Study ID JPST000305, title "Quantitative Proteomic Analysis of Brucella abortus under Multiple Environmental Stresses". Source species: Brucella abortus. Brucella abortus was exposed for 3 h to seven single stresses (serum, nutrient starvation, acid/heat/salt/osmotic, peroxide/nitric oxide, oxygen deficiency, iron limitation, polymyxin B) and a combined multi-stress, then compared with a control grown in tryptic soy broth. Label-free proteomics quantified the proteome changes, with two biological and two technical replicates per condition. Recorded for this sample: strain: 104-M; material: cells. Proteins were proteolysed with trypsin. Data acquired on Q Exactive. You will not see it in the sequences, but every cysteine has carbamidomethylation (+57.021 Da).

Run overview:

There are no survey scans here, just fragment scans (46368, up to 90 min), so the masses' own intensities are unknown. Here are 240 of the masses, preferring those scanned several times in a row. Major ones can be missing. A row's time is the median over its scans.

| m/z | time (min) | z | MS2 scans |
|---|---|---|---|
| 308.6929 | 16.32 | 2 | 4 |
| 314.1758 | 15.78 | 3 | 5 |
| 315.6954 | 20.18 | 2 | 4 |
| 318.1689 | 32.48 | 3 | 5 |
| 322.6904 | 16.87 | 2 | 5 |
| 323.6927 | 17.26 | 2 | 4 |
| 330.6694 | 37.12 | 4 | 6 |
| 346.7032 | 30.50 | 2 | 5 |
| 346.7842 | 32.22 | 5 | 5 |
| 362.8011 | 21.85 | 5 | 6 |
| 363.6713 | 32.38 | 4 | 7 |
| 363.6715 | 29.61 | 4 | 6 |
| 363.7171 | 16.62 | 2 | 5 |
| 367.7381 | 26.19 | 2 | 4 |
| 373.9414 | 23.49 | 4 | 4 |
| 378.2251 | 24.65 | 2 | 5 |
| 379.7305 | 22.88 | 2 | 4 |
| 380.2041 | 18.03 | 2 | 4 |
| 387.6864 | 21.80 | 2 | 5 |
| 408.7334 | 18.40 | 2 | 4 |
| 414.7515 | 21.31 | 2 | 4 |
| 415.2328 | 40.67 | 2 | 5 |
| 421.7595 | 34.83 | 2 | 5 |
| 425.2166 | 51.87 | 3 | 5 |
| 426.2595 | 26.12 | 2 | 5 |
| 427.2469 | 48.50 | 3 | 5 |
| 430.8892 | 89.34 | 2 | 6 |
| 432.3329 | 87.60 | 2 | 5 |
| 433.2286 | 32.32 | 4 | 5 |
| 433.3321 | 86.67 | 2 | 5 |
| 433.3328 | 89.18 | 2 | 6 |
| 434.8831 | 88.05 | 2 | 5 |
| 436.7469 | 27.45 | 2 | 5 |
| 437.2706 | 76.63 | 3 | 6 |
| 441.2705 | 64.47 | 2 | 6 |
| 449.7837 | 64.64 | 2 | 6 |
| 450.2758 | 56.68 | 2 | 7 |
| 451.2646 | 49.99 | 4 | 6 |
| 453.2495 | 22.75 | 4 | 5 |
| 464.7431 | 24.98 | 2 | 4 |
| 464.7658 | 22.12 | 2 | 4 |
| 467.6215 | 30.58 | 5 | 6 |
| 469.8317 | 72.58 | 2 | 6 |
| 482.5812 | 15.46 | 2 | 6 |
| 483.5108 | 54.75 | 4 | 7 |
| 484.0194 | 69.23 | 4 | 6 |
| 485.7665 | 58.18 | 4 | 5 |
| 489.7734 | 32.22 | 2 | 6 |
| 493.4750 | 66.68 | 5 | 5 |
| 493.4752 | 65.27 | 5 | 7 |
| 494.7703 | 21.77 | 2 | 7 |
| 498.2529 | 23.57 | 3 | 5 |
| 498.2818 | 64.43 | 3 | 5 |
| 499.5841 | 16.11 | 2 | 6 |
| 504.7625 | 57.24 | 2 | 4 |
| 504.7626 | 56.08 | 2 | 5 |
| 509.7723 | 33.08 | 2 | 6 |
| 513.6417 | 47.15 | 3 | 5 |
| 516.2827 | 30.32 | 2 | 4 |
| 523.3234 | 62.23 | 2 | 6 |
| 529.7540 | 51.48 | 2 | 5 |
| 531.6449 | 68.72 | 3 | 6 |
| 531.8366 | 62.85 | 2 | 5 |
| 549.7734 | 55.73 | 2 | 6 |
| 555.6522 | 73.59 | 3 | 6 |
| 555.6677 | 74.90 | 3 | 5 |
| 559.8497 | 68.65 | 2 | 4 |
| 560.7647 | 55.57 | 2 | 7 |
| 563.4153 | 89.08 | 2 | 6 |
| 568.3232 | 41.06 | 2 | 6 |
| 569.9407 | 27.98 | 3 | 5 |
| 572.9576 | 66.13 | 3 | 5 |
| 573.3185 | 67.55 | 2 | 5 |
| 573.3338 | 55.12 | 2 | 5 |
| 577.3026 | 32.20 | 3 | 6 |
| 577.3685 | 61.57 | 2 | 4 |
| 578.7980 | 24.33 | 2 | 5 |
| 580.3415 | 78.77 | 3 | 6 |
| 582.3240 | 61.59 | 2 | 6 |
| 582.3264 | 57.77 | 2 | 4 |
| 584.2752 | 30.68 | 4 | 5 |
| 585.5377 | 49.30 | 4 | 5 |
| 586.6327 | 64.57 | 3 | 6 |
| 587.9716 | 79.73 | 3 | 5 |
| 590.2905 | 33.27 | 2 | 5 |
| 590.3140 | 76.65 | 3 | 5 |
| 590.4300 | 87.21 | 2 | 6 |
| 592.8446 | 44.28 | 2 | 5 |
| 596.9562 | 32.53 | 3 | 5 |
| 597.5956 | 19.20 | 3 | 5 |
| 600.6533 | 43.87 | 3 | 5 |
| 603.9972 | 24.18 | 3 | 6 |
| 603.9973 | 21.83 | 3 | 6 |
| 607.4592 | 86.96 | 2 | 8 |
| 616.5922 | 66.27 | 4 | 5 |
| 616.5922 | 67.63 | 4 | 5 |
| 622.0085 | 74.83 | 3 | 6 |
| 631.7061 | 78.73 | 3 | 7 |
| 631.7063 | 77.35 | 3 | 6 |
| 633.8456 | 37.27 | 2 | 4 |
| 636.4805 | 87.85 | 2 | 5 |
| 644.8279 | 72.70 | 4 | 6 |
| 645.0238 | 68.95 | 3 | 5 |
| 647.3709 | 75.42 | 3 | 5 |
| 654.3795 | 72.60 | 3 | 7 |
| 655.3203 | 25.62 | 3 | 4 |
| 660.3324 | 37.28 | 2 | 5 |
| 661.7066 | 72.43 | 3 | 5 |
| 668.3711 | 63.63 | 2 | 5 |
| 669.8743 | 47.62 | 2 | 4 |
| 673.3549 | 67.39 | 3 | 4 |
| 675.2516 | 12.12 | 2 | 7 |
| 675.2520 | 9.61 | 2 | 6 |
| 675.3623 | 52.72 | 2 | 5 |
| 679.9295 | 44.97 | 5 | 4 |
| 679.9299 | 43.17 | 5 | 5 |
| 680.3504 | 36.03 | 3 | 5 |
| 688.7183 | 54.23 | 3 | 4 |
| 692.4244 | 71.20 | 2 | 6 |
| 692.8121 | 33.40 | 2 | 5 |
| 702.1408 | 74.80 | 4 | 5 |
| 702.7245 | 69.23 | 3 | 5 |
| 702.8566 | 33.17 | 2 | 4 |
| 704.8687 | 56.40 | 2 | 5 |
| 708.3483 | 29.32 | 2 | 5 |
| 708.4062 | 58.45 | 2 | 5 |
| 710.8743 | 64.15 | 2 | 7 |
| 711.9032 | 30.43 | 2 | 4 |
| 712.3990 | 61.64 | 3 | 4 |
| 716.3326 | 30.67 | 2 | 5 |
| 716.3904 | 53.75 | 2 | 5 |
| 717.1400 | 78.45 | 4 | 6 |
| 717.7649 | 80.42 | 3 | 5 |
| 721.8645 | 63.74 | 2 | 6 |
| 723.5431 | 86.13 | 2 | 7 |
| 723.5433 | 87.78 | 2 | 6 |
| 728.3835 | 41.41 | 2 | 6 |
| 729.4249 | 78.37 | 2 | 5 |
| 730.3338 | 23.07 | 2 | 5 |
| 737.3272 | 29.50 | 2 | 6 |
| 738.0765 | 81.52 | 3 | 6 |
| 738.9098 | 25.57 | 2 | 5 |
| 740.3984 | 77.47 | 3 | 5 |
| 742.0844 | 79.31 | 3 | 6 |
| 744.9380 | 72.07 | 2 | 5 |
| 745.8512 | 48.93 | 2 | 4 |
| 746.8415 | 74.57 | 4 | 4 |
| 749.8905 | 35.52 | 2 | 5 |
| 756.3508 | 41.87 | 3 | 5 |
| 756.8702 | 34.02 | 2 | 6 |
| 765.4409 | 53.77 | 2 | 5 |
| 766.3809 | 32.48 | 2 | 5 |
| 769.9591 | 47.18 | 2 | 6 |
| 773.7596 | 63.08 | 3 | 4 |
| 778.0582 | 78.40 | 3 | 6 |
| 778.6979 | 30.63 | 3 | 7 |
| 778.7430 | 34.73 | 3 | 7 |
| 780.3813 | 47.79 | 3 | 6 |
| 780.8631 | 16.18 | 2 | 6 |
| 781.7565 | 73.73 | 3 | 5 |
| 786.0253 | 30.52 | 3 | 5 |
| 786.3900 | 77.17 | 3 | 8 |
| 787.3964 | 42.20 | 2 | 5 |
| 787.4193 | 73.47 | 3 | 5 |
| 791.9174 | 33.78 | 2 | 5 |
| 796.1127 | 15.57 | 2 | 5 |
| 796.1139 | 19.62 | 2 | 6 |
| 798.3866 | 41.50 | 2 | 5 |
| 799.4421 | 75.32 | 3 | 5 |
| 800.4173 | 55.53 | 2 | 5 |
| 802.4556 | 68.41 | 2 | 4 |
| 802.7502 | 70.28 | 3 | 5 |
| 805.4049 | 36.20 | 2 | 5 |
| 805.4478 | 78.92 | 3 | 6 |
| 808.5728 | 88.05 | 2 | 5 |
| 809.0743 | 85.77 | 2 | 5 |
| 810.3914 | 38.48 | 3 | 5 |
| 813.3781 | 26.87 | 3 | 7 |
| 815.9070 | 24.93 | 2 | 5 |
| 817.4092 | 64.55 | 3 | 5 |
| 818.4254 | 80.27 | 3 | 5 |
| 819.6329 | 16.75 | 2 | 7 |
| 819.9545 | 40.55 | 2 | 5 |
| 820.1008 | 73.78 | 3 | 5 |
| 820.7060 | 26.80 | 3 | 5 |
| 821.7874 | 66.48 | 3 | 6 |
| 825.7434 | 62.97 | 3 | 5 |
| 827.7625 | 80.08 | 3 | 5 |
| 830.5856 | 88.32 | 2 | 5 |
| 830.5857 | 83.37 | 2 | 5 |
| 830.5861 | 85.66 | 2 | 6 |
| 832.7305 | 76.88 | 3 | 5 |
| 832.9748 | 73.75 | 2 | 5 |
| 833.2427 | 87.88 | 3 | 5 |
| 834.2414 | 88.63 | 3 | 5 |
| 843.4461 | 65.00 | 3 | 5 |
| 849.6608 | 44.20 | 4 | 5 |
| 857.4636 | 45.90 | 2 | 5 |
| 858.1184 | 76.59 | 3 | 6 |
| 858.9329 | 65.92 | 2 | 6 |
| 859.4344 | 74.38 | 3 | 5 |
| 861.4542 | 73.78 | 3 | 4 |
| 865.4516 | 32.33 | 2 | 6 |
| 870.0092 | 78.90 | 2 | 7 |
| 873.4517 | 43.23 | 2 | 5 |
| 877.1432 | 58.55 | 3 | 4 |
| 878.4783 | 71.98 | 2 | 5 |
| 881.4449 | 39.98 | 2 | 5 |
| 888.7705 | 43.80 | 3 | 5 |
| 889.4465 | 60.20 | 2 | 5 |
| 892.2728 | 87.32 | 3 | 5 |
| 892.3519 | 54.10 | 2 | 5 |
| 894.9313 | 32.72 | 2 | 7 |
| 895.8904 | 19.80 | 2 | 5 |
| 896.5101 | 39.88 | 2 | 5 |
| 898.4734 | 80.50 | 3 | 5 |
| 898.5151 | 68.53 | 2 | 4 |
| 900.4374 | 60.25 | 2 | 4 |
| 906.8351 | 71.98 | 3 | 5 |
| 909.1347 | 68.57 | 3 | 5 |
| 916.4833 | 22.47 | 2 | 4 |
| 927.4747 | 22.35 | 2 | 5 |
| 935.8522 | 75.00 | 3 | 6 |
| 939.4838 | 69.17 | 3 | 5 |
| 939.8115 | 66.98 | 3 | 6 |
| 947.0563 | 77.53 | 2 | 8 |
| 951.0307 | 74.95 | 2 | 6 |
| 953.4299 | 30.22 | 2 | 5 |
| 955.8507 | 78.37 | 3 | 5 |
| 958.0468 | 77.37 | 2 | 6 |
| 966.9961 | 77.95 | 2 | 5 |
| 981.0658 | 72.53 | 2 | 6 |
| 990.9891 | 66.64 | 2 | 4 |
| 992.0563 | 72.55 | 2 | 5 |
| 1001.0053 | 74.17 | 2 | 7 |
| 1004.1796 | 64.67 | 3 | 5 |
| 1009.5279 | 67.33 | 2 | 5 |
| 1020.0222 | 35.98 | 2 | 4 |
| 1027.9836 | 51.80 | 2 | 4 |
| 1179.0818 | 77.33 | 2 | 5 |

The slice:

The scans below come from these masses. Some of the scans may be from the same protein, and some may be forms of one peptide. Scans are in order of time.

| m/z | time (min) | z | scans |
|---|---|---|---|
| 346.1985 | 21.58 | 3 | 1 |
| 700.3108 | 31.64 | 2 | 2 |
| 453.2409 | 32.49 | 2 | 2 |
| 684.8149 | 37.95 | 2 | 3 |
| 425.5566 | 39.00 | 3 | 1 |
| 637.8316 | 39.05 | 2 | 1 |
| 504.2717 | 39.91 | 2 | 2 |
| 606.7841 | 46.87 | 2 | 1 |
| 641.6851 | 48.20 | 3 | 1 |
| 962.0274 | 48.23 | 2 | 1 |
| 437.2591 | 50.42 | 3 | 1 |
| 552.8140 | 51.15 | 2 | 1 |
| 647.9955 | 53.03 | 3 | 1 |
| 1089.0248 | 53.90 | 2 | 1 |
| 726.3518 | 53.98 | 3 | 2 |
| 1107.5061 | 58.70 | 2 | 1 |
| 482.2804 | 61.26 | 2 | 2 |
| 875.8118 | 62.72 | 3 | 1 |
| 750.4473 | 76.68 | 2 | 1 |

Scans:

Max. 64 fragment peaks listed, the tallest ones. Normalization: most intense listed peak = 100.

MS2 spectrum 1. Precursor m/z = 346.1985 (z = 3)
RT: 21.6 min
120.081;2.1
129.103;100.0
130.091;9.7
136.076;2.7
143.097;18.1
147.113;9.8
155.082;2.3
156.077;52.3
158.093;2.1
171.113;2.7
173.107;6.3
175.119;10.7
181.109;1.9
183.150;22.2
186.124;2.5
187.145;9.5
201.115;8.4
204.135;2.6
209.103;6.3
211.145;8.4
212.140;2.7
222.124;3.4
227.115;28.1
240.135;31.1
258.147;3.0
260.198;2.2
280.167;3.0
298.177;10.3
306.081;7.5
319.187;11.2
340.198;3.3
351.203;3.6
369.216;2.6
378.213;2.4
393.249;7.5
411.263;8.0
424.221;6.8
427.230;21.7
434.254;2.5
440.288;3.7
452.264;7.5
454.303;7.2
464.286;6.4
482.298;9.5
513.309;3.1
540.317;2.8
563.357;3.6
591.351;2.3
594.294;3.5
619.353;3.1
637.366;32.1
Shortlist:
  AAEKPISLAH - confident, 99%
Protein: Thiol:disulfide interchange protein, hypothetical (BruAb1_1956, Q57AS4)
Peaks accounted for:
mz,ion
156.08,y1+
209.10,y2-H2O+
227.12,y2+
240.14,b5-H2O++
280.17,internal PIS-H2O
298.18,internal PIS
319.19,y6++
340.20,y3+
411.26,internal PISL
427.23,y4+
482.30,internal PISLA
540.32,y5+
619.35,y6-H2O+
637.37,y6+

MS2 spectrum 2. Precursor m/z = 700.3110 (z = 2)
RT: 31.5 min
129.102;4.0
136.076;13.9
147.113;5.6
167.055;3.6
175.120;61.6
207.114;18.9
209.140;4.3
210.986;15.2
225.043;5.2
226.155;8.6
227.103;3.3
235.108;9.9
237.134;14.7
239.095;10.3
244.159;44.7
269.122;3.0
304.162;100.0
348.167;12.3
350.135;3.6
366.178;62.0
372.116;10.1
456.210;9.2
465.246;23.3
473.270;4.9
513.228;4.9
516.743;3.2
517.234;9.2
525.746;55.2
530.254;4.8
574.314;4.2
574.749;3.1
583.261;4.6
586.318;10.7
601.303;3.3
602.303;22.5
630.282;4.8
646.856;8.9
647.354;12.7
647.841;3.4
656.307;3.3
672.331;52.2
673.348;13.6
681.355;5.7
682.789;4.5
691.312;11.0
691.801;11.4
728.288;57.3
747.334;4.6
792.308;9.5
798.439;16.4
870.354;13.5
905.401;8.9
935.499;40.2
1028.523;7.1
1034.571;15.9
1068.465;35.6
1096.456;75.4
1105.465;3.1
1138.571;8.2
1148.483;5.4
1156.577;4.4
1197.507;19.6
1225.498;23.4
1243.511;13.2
Shortlist:
  MLQCEPEHAER - tentative, 50%
  another sequence or form - tentative, 50%
Protein: Transcriptional regulator, IclR family (BruAb2_1022, Q576N5), if the peptide is right
Peaks accounted for:
mz,ion
175.12,y1+
304.16,y2+
691.31,p-H2O++
691.80,p-NH3++
870.35,b7-H2O+
1068.47,a9+
1096.46,b9+
1197.51,a10+
1225.50,b10+
Apparently also in the isolation window: DIHVHVPEGATPK, charge 2, m/z 700.37; its peaks: y1+ 147.11, b3+ 366.18, b4+ 465.25, y5+ 473.27, b5+ 602.30, y8+ 798.44, y9+ 935.50, b11+ 1156.58

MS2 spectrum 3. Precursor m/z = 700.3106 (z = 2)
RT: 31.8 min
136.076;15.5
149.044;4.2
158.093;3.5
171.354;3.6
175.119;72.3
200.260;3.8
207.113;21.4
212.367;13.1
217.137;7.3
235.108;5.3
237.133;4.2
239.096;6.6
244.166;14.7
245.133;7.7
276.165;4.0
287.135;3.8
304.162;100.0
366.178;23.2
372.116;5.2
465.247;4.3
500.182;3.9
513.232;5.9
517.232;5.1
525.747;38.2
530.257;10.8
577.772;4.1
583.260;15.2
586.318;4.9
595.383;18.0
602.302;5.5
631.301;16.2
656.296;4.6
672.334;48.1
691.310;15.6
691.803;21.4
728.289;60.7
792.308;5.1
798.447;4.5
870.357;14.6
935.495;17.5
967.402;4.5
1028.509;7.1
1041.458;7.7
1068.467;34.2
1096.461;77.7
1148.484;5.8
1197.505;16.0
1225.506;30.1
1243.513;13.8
Shortlist:
  MLQCEPEHAER - leaning, 75%
  another sequence or form - doubtful, 25%
Protein: Transcriptional regulator, IclR family (BruAb2_1022, Q576N5), if the peptide is right
Peaks accounted for:
mz,ion
158.09,y1-NH3+
175.12,y1+
217.14,a2+
245.13,b2+
287.14,y2-NH3+
304.16,y2+
691.31,p-H2O++
691.80,p-NH3++
870.36,b7-H2O+
1068.47,a9+
1096.46,b9+
1197.51,a10+
1225.51,b10+

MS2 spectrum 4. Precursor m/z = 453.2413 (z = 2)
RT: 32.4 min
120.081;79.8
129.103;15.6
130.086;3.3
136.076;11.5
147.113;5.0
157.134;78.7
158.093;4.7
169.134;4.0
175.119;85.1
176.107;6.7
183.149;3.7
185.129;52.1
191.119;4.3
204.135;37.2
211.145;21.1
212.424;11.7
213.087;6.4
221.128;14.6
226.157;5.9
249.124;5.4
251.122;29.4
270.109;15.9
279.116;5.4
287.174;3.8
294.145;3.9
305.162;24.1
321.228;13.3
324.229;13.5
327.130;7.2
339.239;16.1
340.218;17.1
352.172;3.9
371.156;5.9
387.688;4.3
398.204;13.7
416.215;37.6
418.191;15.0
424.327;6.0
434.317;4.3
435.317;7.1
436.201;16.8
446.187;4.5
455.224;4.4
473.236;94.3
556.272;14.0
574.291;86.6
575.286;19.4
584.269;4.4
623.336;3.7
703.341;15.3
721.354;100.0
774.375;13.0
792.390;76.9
Shortlist:
  IAFTGPDGK - confident, 99%
Protein: Thiol:disulfide interchange protein, hypothetical (BruAb1_1956, Q57AS4)
Peaks accounted for:
mz,ion
120.08,imm F
129.10,y1-H2O+
130.09,y1-NH3+
147.11,y1+
157.13,a2+
185.13,b2+
204.14,y2+
213.09,internal PD
221.13,internal FT-CO
249.12,internal FT
270.11,internal GPD
327.13,internal GPDG
352.17,y7-H2O++
371.16,internal TGPD
398.20,y4-H2O+
416.22,y4+
455.22,y5-H2O+
473.24,y5+
556.27,y6-H2O+
574.29,y6+
703.34,y7-H2O+
721.35,y7+
774.38,y8-H2O+
792.39,y8+

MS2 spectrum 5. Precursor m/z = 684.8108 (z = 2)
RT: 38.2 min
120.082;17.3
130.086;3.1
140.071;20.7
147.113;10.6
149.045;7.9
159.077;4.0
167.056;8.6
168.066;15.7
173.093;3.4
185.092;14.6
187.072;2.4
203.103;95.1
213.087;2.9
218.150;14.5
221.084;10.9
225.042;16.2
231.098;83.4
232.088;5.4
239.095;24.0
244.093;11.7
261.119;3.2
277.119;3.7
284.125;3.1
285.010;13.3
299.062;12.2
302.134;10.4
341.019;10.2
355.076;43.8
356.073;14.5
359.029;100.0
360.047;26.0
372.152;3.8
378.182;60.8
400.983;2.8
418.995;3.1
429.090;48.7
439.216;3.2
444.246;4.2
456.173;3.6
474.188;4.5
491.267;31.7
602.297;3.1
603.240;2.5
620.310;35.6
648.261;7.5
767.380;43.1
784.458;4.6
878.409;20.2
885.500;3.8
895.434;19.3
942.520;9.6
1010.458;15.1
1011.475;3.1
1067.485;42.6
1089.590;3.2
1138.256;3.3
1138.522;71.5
Shortlist: no peptide assigned

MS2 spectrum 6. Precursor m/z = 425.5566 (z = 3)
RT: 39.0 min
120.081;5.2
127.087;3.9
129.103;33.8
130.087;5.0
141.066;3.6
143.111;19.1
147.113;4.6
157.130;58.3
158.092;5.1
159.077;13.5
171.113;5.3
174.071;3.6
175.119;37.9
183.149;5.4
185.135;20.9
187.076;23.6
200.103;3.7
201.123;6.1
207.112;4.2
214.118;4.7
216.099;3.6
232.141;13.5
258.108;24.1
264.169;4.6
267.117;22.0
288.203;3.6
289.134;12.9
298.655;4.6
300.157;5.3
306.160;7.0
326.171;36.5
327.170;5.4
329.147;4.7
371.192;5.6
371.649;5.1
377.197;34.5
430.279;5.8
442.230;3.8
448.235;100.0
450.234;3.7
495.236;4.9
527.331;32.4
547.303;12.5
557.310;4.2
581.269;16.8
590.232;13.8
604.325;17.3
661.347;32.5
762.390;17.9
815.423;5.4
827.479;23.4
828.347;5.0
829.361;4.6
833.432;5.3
Shortlist:
  ALDAAATGGVAAMR - confident, 99%
Protein: Thiol:disulfide interchange protein, hypothetical (BruAb1_1956, Q57AS4)
Peaks accounted for:
mz,ion
158.09,y1-NH3+
175.12,y1+
214.12,internal AAA
216.10,internal TGG
258.11,internal DAA
289.13,y2-NH3+
300.16,b3+
306.16,y2+
329.15,internal DAAA
371.19,b4+
377.20,y3+
442.23,b5+
448.24,y4+
547.30,y5+
604.33,y6+
661.35,y7+
762.39,y8+
815.42,y9-H2O+
833.43,y9+

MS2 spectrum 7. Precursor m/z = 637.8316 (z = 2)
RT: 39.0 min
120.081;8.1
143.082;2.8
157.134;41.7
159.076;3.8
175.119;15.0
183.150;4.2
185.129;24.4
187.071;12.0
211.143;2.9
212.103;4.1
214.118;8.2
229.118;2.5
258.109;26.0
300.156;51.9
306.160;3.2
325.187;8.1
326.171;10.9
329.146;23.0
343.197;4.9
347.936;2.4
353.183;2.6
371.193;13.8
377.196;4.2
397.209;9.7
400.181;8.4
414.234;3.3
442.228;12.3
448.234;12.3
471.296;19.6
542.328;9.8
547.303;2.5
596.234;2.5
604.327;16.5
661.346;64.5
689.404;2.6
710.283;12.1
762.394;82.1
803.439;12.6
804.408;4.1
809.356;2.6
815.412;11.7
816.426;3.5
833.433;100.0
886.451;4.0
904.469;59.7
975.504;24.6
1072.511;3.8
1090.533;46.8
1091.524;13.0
The same neutral mass as scan 6, at another charge and at about the same time. Recurring here: that scan's y2+, y3+, y4+, y5+, y6+, y7+, y8+ and y9+.
Shortlist:
  ALDAAATGGVAAMR - confident, 99%
Protein: Thiol:disulfide interchange protein, hypothetical (BruAb1_1956, Q57AS4)
Peaks accounted for:
mz,ion
143.08,internal AA
157.13,a2+
159.08,internal TG
175.12,y1+
185.13,b2+
214.12,internal AAA
229.12,internal LD
258.11,internal DAA
300.16,b3+
306.16,y2+
329.15,internal DAAA
343.20,a4+
353.18,b4-H2O+
371.19,b4+
377.20,y3+
414.23,a5+
442.23,b5+
448.23,y4+
547.30,y5+
604.33,y6+
661.35,y7+
762.39,y8+
833.43,y9+
886.45,y10-H2O+
904.47,y10+
975.50,y11+
1090.53,y12+
Apparently also in the isolation window: DAGHNTNVGDEGGFAPNLK, charge 3, m/z 638.30; its peaks: b2+ 187.07, y4+ 471.30, y5+ 542.33, y6+ 689.40, b7+ 710.28, y8+ 803.44, b8+ 809.36

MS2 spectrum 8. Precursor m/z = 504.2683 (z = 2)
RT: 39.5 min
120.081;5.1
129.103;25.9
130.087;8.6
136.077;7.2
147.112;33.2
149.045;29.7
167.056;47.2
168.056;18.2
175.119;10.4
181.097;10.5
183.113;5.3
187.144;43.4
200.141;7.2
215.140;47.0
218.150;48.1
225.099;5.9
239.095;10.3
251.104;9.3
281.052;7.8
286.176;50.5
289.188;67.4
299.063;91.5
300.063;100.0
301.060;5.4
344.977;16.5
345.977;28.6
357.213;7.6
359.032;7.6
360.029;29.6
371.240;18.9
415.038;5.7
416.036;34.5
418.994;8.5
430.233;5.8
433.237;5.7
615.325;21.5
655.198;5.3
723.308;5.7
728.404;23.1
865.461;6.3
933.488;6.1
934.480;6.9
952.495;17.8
Shortlist: none found

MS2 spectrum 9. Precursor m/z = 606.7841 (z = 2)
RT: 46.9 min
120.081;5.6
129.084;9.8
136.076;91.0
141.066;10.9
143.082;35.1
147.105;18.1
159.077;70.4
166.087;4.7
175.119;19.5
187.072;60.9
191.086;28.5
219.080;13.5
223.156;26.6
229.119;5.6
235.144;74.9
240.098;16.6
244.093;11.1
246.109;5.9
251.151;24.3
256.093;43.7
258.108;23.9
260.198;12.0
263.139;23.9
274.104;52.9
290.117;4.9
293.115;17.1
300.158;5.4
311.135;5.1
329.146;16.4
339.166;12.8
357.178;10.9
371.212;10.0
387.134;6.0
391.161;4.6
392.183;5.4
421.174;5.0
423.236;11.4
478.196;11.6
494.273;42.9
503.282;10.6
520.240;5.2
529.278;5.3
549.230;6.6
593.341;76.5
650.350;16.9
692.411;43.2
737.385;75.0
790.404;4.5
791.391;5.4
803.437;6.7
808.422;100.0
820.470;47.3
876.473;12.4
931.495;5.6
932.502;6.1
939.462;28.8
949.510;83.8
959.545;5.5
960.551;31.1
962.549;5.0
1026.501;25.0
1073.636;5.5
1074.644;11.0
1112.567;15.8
Shortlist:
  DASMASFNELK - confident, 99%
Protein: Thiol:disulfide interchange protein, hypothetical (BruAb1_1956, Q57AS4)
Peaks accounted for:
mz,ion
120.08,imm F
159.08,a2+
187.07,b2+
246.11,a3+
256.09,b3-H2O+
260.20,y2+
274.10,b3+
290.12,internal ASM
339.17,internal NEL-H2O
357.18,internal NEL
387.13,b4-H2O+
391.16,internal FNE
478.20,internal SFNE
503.28,y4+
650.35,y5+
737.39,y6+
790.40,y7-H2O+
791.39,y7-NH3+
808.42,y7+
939.46,y8+
1026.50,y9+

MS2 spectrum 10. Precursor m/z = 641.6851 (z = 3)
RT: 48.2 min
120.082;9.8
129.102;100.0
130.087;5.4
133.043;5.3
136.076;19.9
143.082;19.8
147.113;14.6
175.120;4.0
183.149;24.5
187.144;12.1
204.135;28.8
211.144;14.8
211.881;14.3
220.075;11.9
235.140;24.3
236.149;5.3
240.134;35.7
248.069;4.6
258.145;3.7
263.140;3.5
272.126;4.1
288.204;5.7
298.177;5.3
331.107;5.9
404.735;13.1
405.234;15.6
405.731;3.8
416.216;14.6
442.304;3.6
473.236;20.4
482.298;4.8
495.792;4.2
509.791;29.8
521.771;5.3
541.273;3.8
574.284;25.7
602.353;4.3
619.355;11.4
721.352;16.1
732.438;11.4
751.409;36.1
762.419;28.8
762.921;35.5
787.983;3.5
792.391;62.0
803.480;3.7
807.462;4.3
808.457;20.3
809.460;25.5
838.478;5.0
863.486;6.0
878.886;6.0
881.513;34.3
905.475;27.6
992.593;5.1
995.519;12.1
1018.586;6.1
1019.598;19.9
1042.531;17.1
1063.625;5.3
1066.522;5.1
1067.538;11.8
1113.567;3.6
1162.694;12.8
Compared with scan 1, this peptide measures about 886.46 Da heavier. Shifted by that mass, divided by the ion's charge: that scan's y1+ to 1042.53 (y10+ here), y2+ to 1113.57 (y11+ here), y6++ to 762.42 (y15++ here).
Shortlist:
  AAEKPISLAHIAFTGPDGK - confident, 99%
Protein: Thiol:disulfide interchange protein, hypothetical (BruAb1_1956, Q57AS4)
Peaks accounted for:
mz,ion
120.08,imm F
129.10,y1-H2O+
130.09,y1-NH3+
143.08,b2+
147.11,y1+
183.15,internal PI-CO
204.14,y2+
211.14,internal PI
240.13,b5-H2O++
258.15,internal EK
272.13,b3+
298.18,internal PIS
416.22,y4+
473.24,y5+
482.30,internal PISLA
509.79,b10++
521.77,y10++
574.28,y6+
619.36,internal PISLAH
721.35,y7+
762.42,y15++
762.92,y15++ iso1
792.39,y8+
881.51,b9+
905.48,y9+
1042.53,y10+
1113.57,y11+

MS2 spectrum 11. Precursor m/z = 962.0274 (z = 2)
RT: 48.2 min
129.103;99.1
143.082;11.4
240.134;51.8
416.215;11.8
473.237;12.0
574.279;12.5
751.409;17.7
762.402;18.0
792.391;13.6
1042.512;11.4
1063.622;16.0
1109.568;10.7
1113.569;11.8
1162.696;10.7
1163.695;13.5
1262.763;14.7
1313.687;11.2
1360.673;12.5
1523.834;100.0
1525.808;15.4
The same neutral mass as scan 10, at another charge and at about the same time. Shared peaks include that scan's b2+, y4+, y5+, y6+, y8+ and y11+.
Shortlist:
  AAEKPISLAHIAFTGPDGK - confident, 99%
Protein: Thiol:disulfide interchange protein, hypothetical (BruAb1_1956, Q57AS4)
Peaks accounted for:
mz,ion
129.10,y1-H2O+
143.08,b2+
416.22,y4+
473.24,y5+
574.28,y6+
792.39,y8+
1113.57,y11+
1313.69,y13+
1523.83,y15+

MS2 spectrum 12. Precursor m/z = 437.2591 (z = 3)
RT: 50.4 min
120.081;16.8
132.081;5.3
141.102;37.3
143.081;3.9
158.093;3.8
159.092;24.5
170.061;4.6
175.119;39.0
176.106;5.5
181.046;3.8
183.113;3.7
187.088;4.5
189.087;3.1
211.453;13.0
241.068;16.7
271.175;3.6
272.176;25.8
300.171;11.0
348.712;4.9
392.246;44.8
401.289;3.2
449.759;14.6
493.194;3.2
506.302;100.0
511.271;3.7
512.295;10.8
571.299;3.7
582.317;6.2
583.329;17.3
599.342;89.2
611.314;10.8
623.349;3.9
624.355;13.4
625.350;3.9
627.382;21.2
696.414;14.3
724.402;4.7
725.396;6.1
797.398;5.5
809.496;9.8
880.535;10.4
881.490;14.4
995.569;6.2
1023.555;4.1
Shortlist:
  STQIALLASHLR - confident, 99%
Protein: Thymidylate kinase (tmk, Q57DD6)
Peaks accounted for:
mz,ion
158.09,y1-NH3+
175.12,y1+
189.09,b2+
271.18,y2-NH3+
348.71,y6++
512.30,y4+
583.33,y5+
696.41,y6+
809.50,y7+
880.54,y8+

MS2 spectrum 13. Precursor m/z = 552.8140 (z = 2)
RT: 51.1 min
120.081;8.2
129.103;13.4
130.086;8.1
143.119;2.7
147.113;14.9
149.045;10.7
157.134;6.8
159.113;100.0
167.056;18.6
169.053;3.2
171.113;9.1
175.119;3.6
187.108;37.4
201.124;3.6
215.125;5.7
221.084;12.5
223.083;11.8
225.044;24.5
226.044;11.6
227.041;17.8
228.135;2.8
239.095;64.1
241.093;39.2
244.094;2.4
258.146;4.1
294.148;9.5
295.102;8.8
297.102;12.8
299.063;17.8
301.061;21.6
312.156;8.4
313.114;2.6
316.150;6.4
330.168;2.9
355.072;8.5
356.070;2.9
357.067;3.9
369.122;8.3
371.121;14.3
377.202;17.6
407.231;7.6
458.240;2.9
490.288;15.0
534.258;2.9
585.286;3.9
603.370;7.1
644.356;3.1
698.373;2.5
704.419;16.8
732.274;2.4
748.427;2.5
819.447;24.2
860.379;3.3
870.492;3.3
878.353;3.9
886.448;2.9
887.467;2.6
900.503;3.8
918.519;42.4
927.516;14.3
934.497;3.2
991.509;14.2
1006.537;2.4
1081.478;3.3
Shortlist:
  SVVDTILTEK - confident, 99%
Protein: Thymidylate kinase (tmk, Q57DD6)
Peaks accounted for:
mz,ion
129.10,y1-H2O+
130.09,y1-NH3+
147.11,y1+
159.11,a2+
187.11,b2+
258.15,y2-H2O+
312.16,internal DTI-H2O
316.15,internal VDT
330.17,internal DTI
377.20,y3+
490.29,y4+
603.37,y5+
704.42,y6+
819.45,y7+
900.50,y8-H2O+
918.52,y8+
Apparently also in the isolation window: IGGEDLLIM[+15.9949]K, charge 2, m/z 552.80; its peaks: b2+ 171.11, b3+ 228.14, y2+ 294.15, y3+ 407.23, b6+ 585.29, b7+ 698.37, y6+ 748.43, y8+ 934.50, y9+ 991.51

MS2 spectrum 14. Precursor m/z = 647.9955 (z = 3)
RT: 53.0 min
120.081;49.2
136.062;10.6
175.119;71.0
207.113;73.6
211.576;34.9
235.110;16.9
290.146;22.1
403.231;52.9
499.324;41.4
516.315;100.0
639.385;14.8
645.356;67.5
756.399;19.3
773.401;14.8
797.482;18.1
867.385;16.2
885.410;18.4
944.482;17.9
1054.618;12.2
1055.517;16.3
Shortlist:
  SFTPHDLSLGNQELIDR - confident, 99%
Protein: Transcriptional regulator, IclR family (BruAb2_1022, Q576N5)
Peaks accounted for:
mz,ion
120.08,imm F
175.12,y1+
207.11,a2+
235.11,b2+
290.15,y2+
403.23,y3+
516.32,y4+
645.36,y5+
885.41,b8+
944.48,y8+
1055.52,b10+

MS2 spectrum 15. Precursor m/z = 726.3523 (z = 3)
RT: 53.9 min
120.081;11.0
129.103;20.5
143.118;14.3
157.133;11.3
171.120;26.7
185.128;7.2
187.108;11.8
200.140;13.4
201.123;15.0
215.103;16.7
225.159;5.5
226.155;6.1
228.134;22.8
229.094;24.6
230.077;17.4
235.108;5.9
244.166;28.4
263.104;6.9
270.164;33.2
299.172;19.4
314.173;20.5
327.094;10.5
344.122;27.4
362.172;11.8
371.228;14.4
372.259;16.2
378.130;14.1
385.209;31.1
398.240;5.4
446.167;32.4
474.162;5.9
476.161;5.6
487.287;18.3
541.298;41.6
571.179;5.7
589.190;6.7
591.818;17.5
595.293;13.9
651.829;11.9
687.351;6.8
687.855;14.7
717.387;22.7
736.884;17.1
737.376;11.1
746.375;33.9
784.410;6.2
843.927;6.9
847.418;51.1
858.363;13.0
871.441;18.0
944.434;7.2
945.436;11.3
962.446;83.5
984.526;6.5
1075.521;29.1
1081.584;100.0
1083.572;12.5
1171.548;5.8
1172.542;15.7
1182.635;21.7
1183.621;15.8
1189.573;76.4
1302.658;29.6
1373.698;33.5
Shortlist:
  GGNDFDVVAINIDTGSDDKPK - confident, 99%
Protein: Thiol:disulfide interchange protein, hypothetical (BruAb1_1956, Q57AS4)
Peaks accounted for:
mz,ion
120.08,imm F
129.10,y1-H2O+
157.13,internal AI-CO
185.13,internal AI
187.11,internal DV-CO
200.14,internal IN-CO
215.10,internal DV
226.16,y2-H2O+
228.13,internal IN
229.09,b3+
230.08,internal ND
235.11,internal DF-CO
244.17,y2+
263.10,internal DF
299.17,internal AIN
314.17,internal DVV
327.09,b4-NH3+
344.12,b4+
362.17,internal FDV
372.26,y3+
378.13,internal DFD
385.21,internal DVVA
398.24,internal VAIN
474.16,b5-NH3+
487.29,y4+
589.19,b6-NH3+
595.29,y11++
651.83,y12++
687.35,y13++
736.88,y14++
746.38,y7+
843.93,y16++
847.42,y8+
858.36,b9-NH3+
944.43,y9-H2O+
962.45,y9+
1075.52,y10+
1171.55,y11-H2O+
1172.54,y11-NH3+
1189.57,y11+
1302.66,y12+
1373.70,y13+
Apparently also in the isolation window: GLVTPLSHVEMIR, charge 2, m/z 726.41; its peaks: b4+ 371.23, y6+ 784.41, y8+ 984.53, y9+ 1081.58, y10+ 1182.64

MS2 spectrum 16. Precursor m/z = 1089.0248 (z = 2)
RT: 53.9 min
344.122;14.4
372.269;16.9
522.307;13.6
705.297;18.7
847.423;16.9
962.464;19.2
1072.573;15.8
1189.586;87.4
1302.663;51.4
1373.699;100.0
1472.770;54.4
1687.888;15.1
Same neutral mass as scan 15, at another charge and at about the same time. Shared peaks include that scan's b4+, y8+, y11+, y12+ and y13+.
Shortlist:
  GGNDFDVVAINIDTGSDDKPK - fairly confident, 90%
Protein: Thiol:disulfide interchange protein, hypothetical (BruAb1_1956, Q57AS4)
Peaks accounted for:
mz,ion
344.12,b4+
847.42,y8+
1189.59,y11+
1302.66,y12+
1373.70,y13+
1472.77,y14+

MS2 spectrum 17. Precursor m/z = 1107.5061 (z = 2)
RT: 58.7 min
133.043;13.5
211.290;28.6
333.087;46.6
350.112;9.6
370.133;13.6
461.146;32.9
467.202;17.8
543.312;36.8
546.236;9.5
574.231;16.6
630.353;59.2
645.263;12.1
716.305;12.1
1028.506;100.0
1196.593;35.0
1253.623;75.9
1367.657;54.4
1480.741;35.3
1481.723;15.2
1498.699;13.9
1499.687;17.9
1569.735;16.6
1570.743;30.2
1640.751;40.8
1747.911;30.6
Shortlist:
  DGCQIAAMNGPAPWDSPDAIK - confident, 99%
Protein: Thiol:disulfide interchange protein, hypothetical (BruAb1_1956, Q57AS4)
Peaks accounted for:
mz,ion
133.04,imm C(cam)
333.09,b3+
461.15,b4+
543.31,y5+
546.24,a5+
574.23,b5+
630.35,y6+
645.26,b6+
716.31,b7+
1028.51,y9+
1196.59,y11+
1253.62,y12+
1367.66,y13+
1498.70,y14+
1569.74,y15+
1570.74,y15+ iso1

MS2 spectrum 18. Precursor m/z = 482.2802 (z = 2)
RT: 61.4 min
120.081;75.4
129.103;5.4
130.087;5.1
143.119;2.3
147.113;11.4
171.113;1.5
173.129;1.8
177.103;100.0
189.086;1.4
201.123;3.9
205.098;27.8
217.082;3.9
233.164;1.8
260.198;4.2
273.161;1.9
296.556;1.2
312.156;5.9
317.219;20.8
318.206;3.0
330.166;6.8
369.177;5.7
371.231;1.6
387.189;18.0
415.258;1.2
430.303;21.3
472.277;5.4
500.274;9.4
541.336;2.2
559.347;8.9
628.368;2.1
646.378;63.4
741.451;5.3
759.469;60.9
Shortlist:
  GFLSEIGIK - confident, 99%
Protein: Thiol:disulfide interchange protein, hypothetical (BruAb1_1956, Q57AS4)
Peaks accounted for:
mz,ion
120.08,imm F
129.10,y1-H2O+
130.09,y1-NH3+
143.12,internal IG-CO
147.11,y1+
171.11,internal IG
173.13,internal LS-CO
177.10,a2+
189.09,internal SE-CO
201.12,internal LS
205.10,b2+
217.08,internal SE
260.20,y2+
312.16,internal LSE-H2O
317.22,y3+
330.17,internal LSE
371.23,y7-H2O++
387.19,internal SEIG
430.30,y4+
541.34,y5-H2O+
559.35,y5+
628.37,y6-H2O+
646.38,y6+
741.45,y7-H2O+
759.47,y7+

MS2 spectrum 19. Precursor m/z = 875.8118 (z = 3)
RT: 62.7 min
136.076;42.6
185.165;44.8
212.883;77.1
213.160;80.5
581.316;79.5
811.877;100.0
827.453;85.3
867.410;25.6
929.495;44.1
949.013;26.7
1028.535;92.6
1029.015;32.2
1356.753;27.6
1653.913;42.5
Shortlist: no peptide assigned

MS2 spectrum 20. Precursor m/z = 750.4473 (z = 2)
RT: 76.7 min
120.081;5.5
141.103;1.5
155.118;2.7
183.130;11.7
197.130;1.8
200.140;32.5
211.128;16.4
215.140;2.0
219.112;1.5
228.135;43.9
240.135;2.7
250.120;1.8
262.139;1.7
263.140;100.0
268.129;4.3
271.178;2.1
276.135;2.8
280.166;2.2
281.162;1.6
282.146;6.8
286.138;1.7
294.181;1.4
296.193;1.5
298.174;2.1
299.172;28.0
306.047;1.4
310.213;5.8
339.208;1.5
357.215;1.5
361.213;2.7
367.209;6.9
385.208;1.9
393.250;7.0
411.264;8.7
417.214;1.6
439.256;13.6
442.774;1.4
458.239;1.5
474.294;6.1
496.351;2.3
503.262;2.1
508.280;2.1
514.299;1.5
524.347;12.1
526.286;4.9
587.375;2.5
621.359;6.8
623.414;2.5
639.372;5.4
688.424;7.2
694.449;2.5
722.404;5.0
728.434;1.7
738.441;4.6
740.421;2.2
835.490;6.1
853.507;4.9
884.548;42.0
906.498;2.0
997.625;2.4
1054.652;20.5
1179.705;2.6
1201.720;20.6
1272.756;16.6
Shortlist:
  NLAFGLPVTLLVDK - confident, 99%
Protein: Thiol:disulfide interchange protein, hypothetical (BruAb1_1956, Q57AS4)
Peaks accounted for:
mz,ion
120.08,imm F
197.13,internal PV
200.14,a2+
215.14,internal TL
219.11,internal AF
228.14,b2+
262.14,y2+
271.18,a3+
276.14,internal AFG
280.17,internal PVT-H2O
281.16,b3-H2O+
282.15,b3-NH3+
298.17,internal PVT
299.17,b3+
310.21,internal LPV
361.21,y3+
442.77,y8++
474.29,y4+
503.26,b5+
524.35,internal PVTLL
587.38,y5+
623.41,internal PVTLLV
688.42,y6+
884.55,y8+
997.63,y9+
1054.65,y10+
1201.72,y11+
1272.76,y12+

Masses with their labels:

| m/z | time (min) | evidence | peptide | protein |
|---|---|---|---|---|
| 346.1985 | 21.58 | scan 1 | AAEKPISLAH | Thiol:disulfide interchange protein, hypothetical (Q57AS4) |
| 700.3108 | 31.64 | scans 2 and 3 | MLQCEPEHAER (uncertain) | Transcriptional regulator, IclR family (Q576N5), if the peptide is right |
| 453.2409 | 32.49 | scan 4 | IAFTGPDGK | Thiol:disulfide interchange protein, hypothetical (Q57AS4) |
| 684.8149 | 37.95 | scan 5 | unassigned | - |
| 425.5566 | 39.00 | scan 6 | ALDAAATGGVAAMR | Thiol:disulfide interchange protein, hypothetical (Q57AS4) |
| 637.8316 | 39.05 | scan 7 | ALDAAATGGVAAMR | Thiol:disulfide interchange protein, hypothetical (Q57AS4) |
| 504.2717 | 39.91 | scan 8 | unassigned | - |
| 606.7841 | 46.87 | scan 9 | DASMASFNELK | Thiol:disulfide interchange protein, hypothetical (Q57AS4) |
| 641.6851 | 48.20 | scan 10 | AAEKPISLAHIAFTGPDGK | Thiol:disulfide interchange protein, hypothetical (Q57AS4) |
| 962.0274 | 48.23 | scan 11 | AAEKPISLAHIAFTGPDGK | Thiol:disulfide interchange protein, hypothetical (Q57AS4) |
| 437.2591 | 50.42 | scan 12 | STQIALLASHLR | tmk |
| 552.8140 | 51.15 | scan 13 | SVVDTILTEK | tmk |
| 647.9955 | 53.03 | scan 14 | SFTPHDLSLGNQELIDR | Transcriptional regulator, IclR family (Q576N5) |
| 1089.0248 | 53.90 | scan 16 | GGNDFDVVAINIDTGSDDKPK | Thiol:disulfide interchange protein, hypothetical (Q57AS4) |
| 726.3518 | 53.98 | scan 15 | GGNDFDVVAINIDTGSDDKPK | Thiol:disulfide interchange protein, hypothetical (Q57AS4) |
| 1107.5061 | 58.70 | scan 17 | DGCQIAAMNGPAPWDSPDAIK | Thiol:disulfide interchange protein, hypothetical (Q57AS4) |
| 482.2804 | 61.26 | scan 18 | GFLSEIGIK | Thiol:disulfide interchange protein, hypothetical (Q57AS4) |
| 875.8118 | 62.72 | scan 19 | unassigned | - |
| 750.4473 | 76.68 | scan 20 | NLAFGLPVTLLVDK | Thiol:disulfide interchange protein, hypothetical (Q57AS4) |

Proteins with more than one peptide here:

- Scans 1, 4, 6, 7, 9, 10, 11, 15, 16, 17, 18 and 20: 9 peptides of Thiol:disulfide interchange protein, hypothetical (BruAb1_1956, Q57AS4). These scans cover residues 76-108, 147-176, 183-193 and 196-230 of its 238 residues.
- Scans 12 and 13: 2 peptides of Thymidylate kinase (tmk, Q57DD6). These scans cover residues 14-25 and 199-208 of its 211 residues.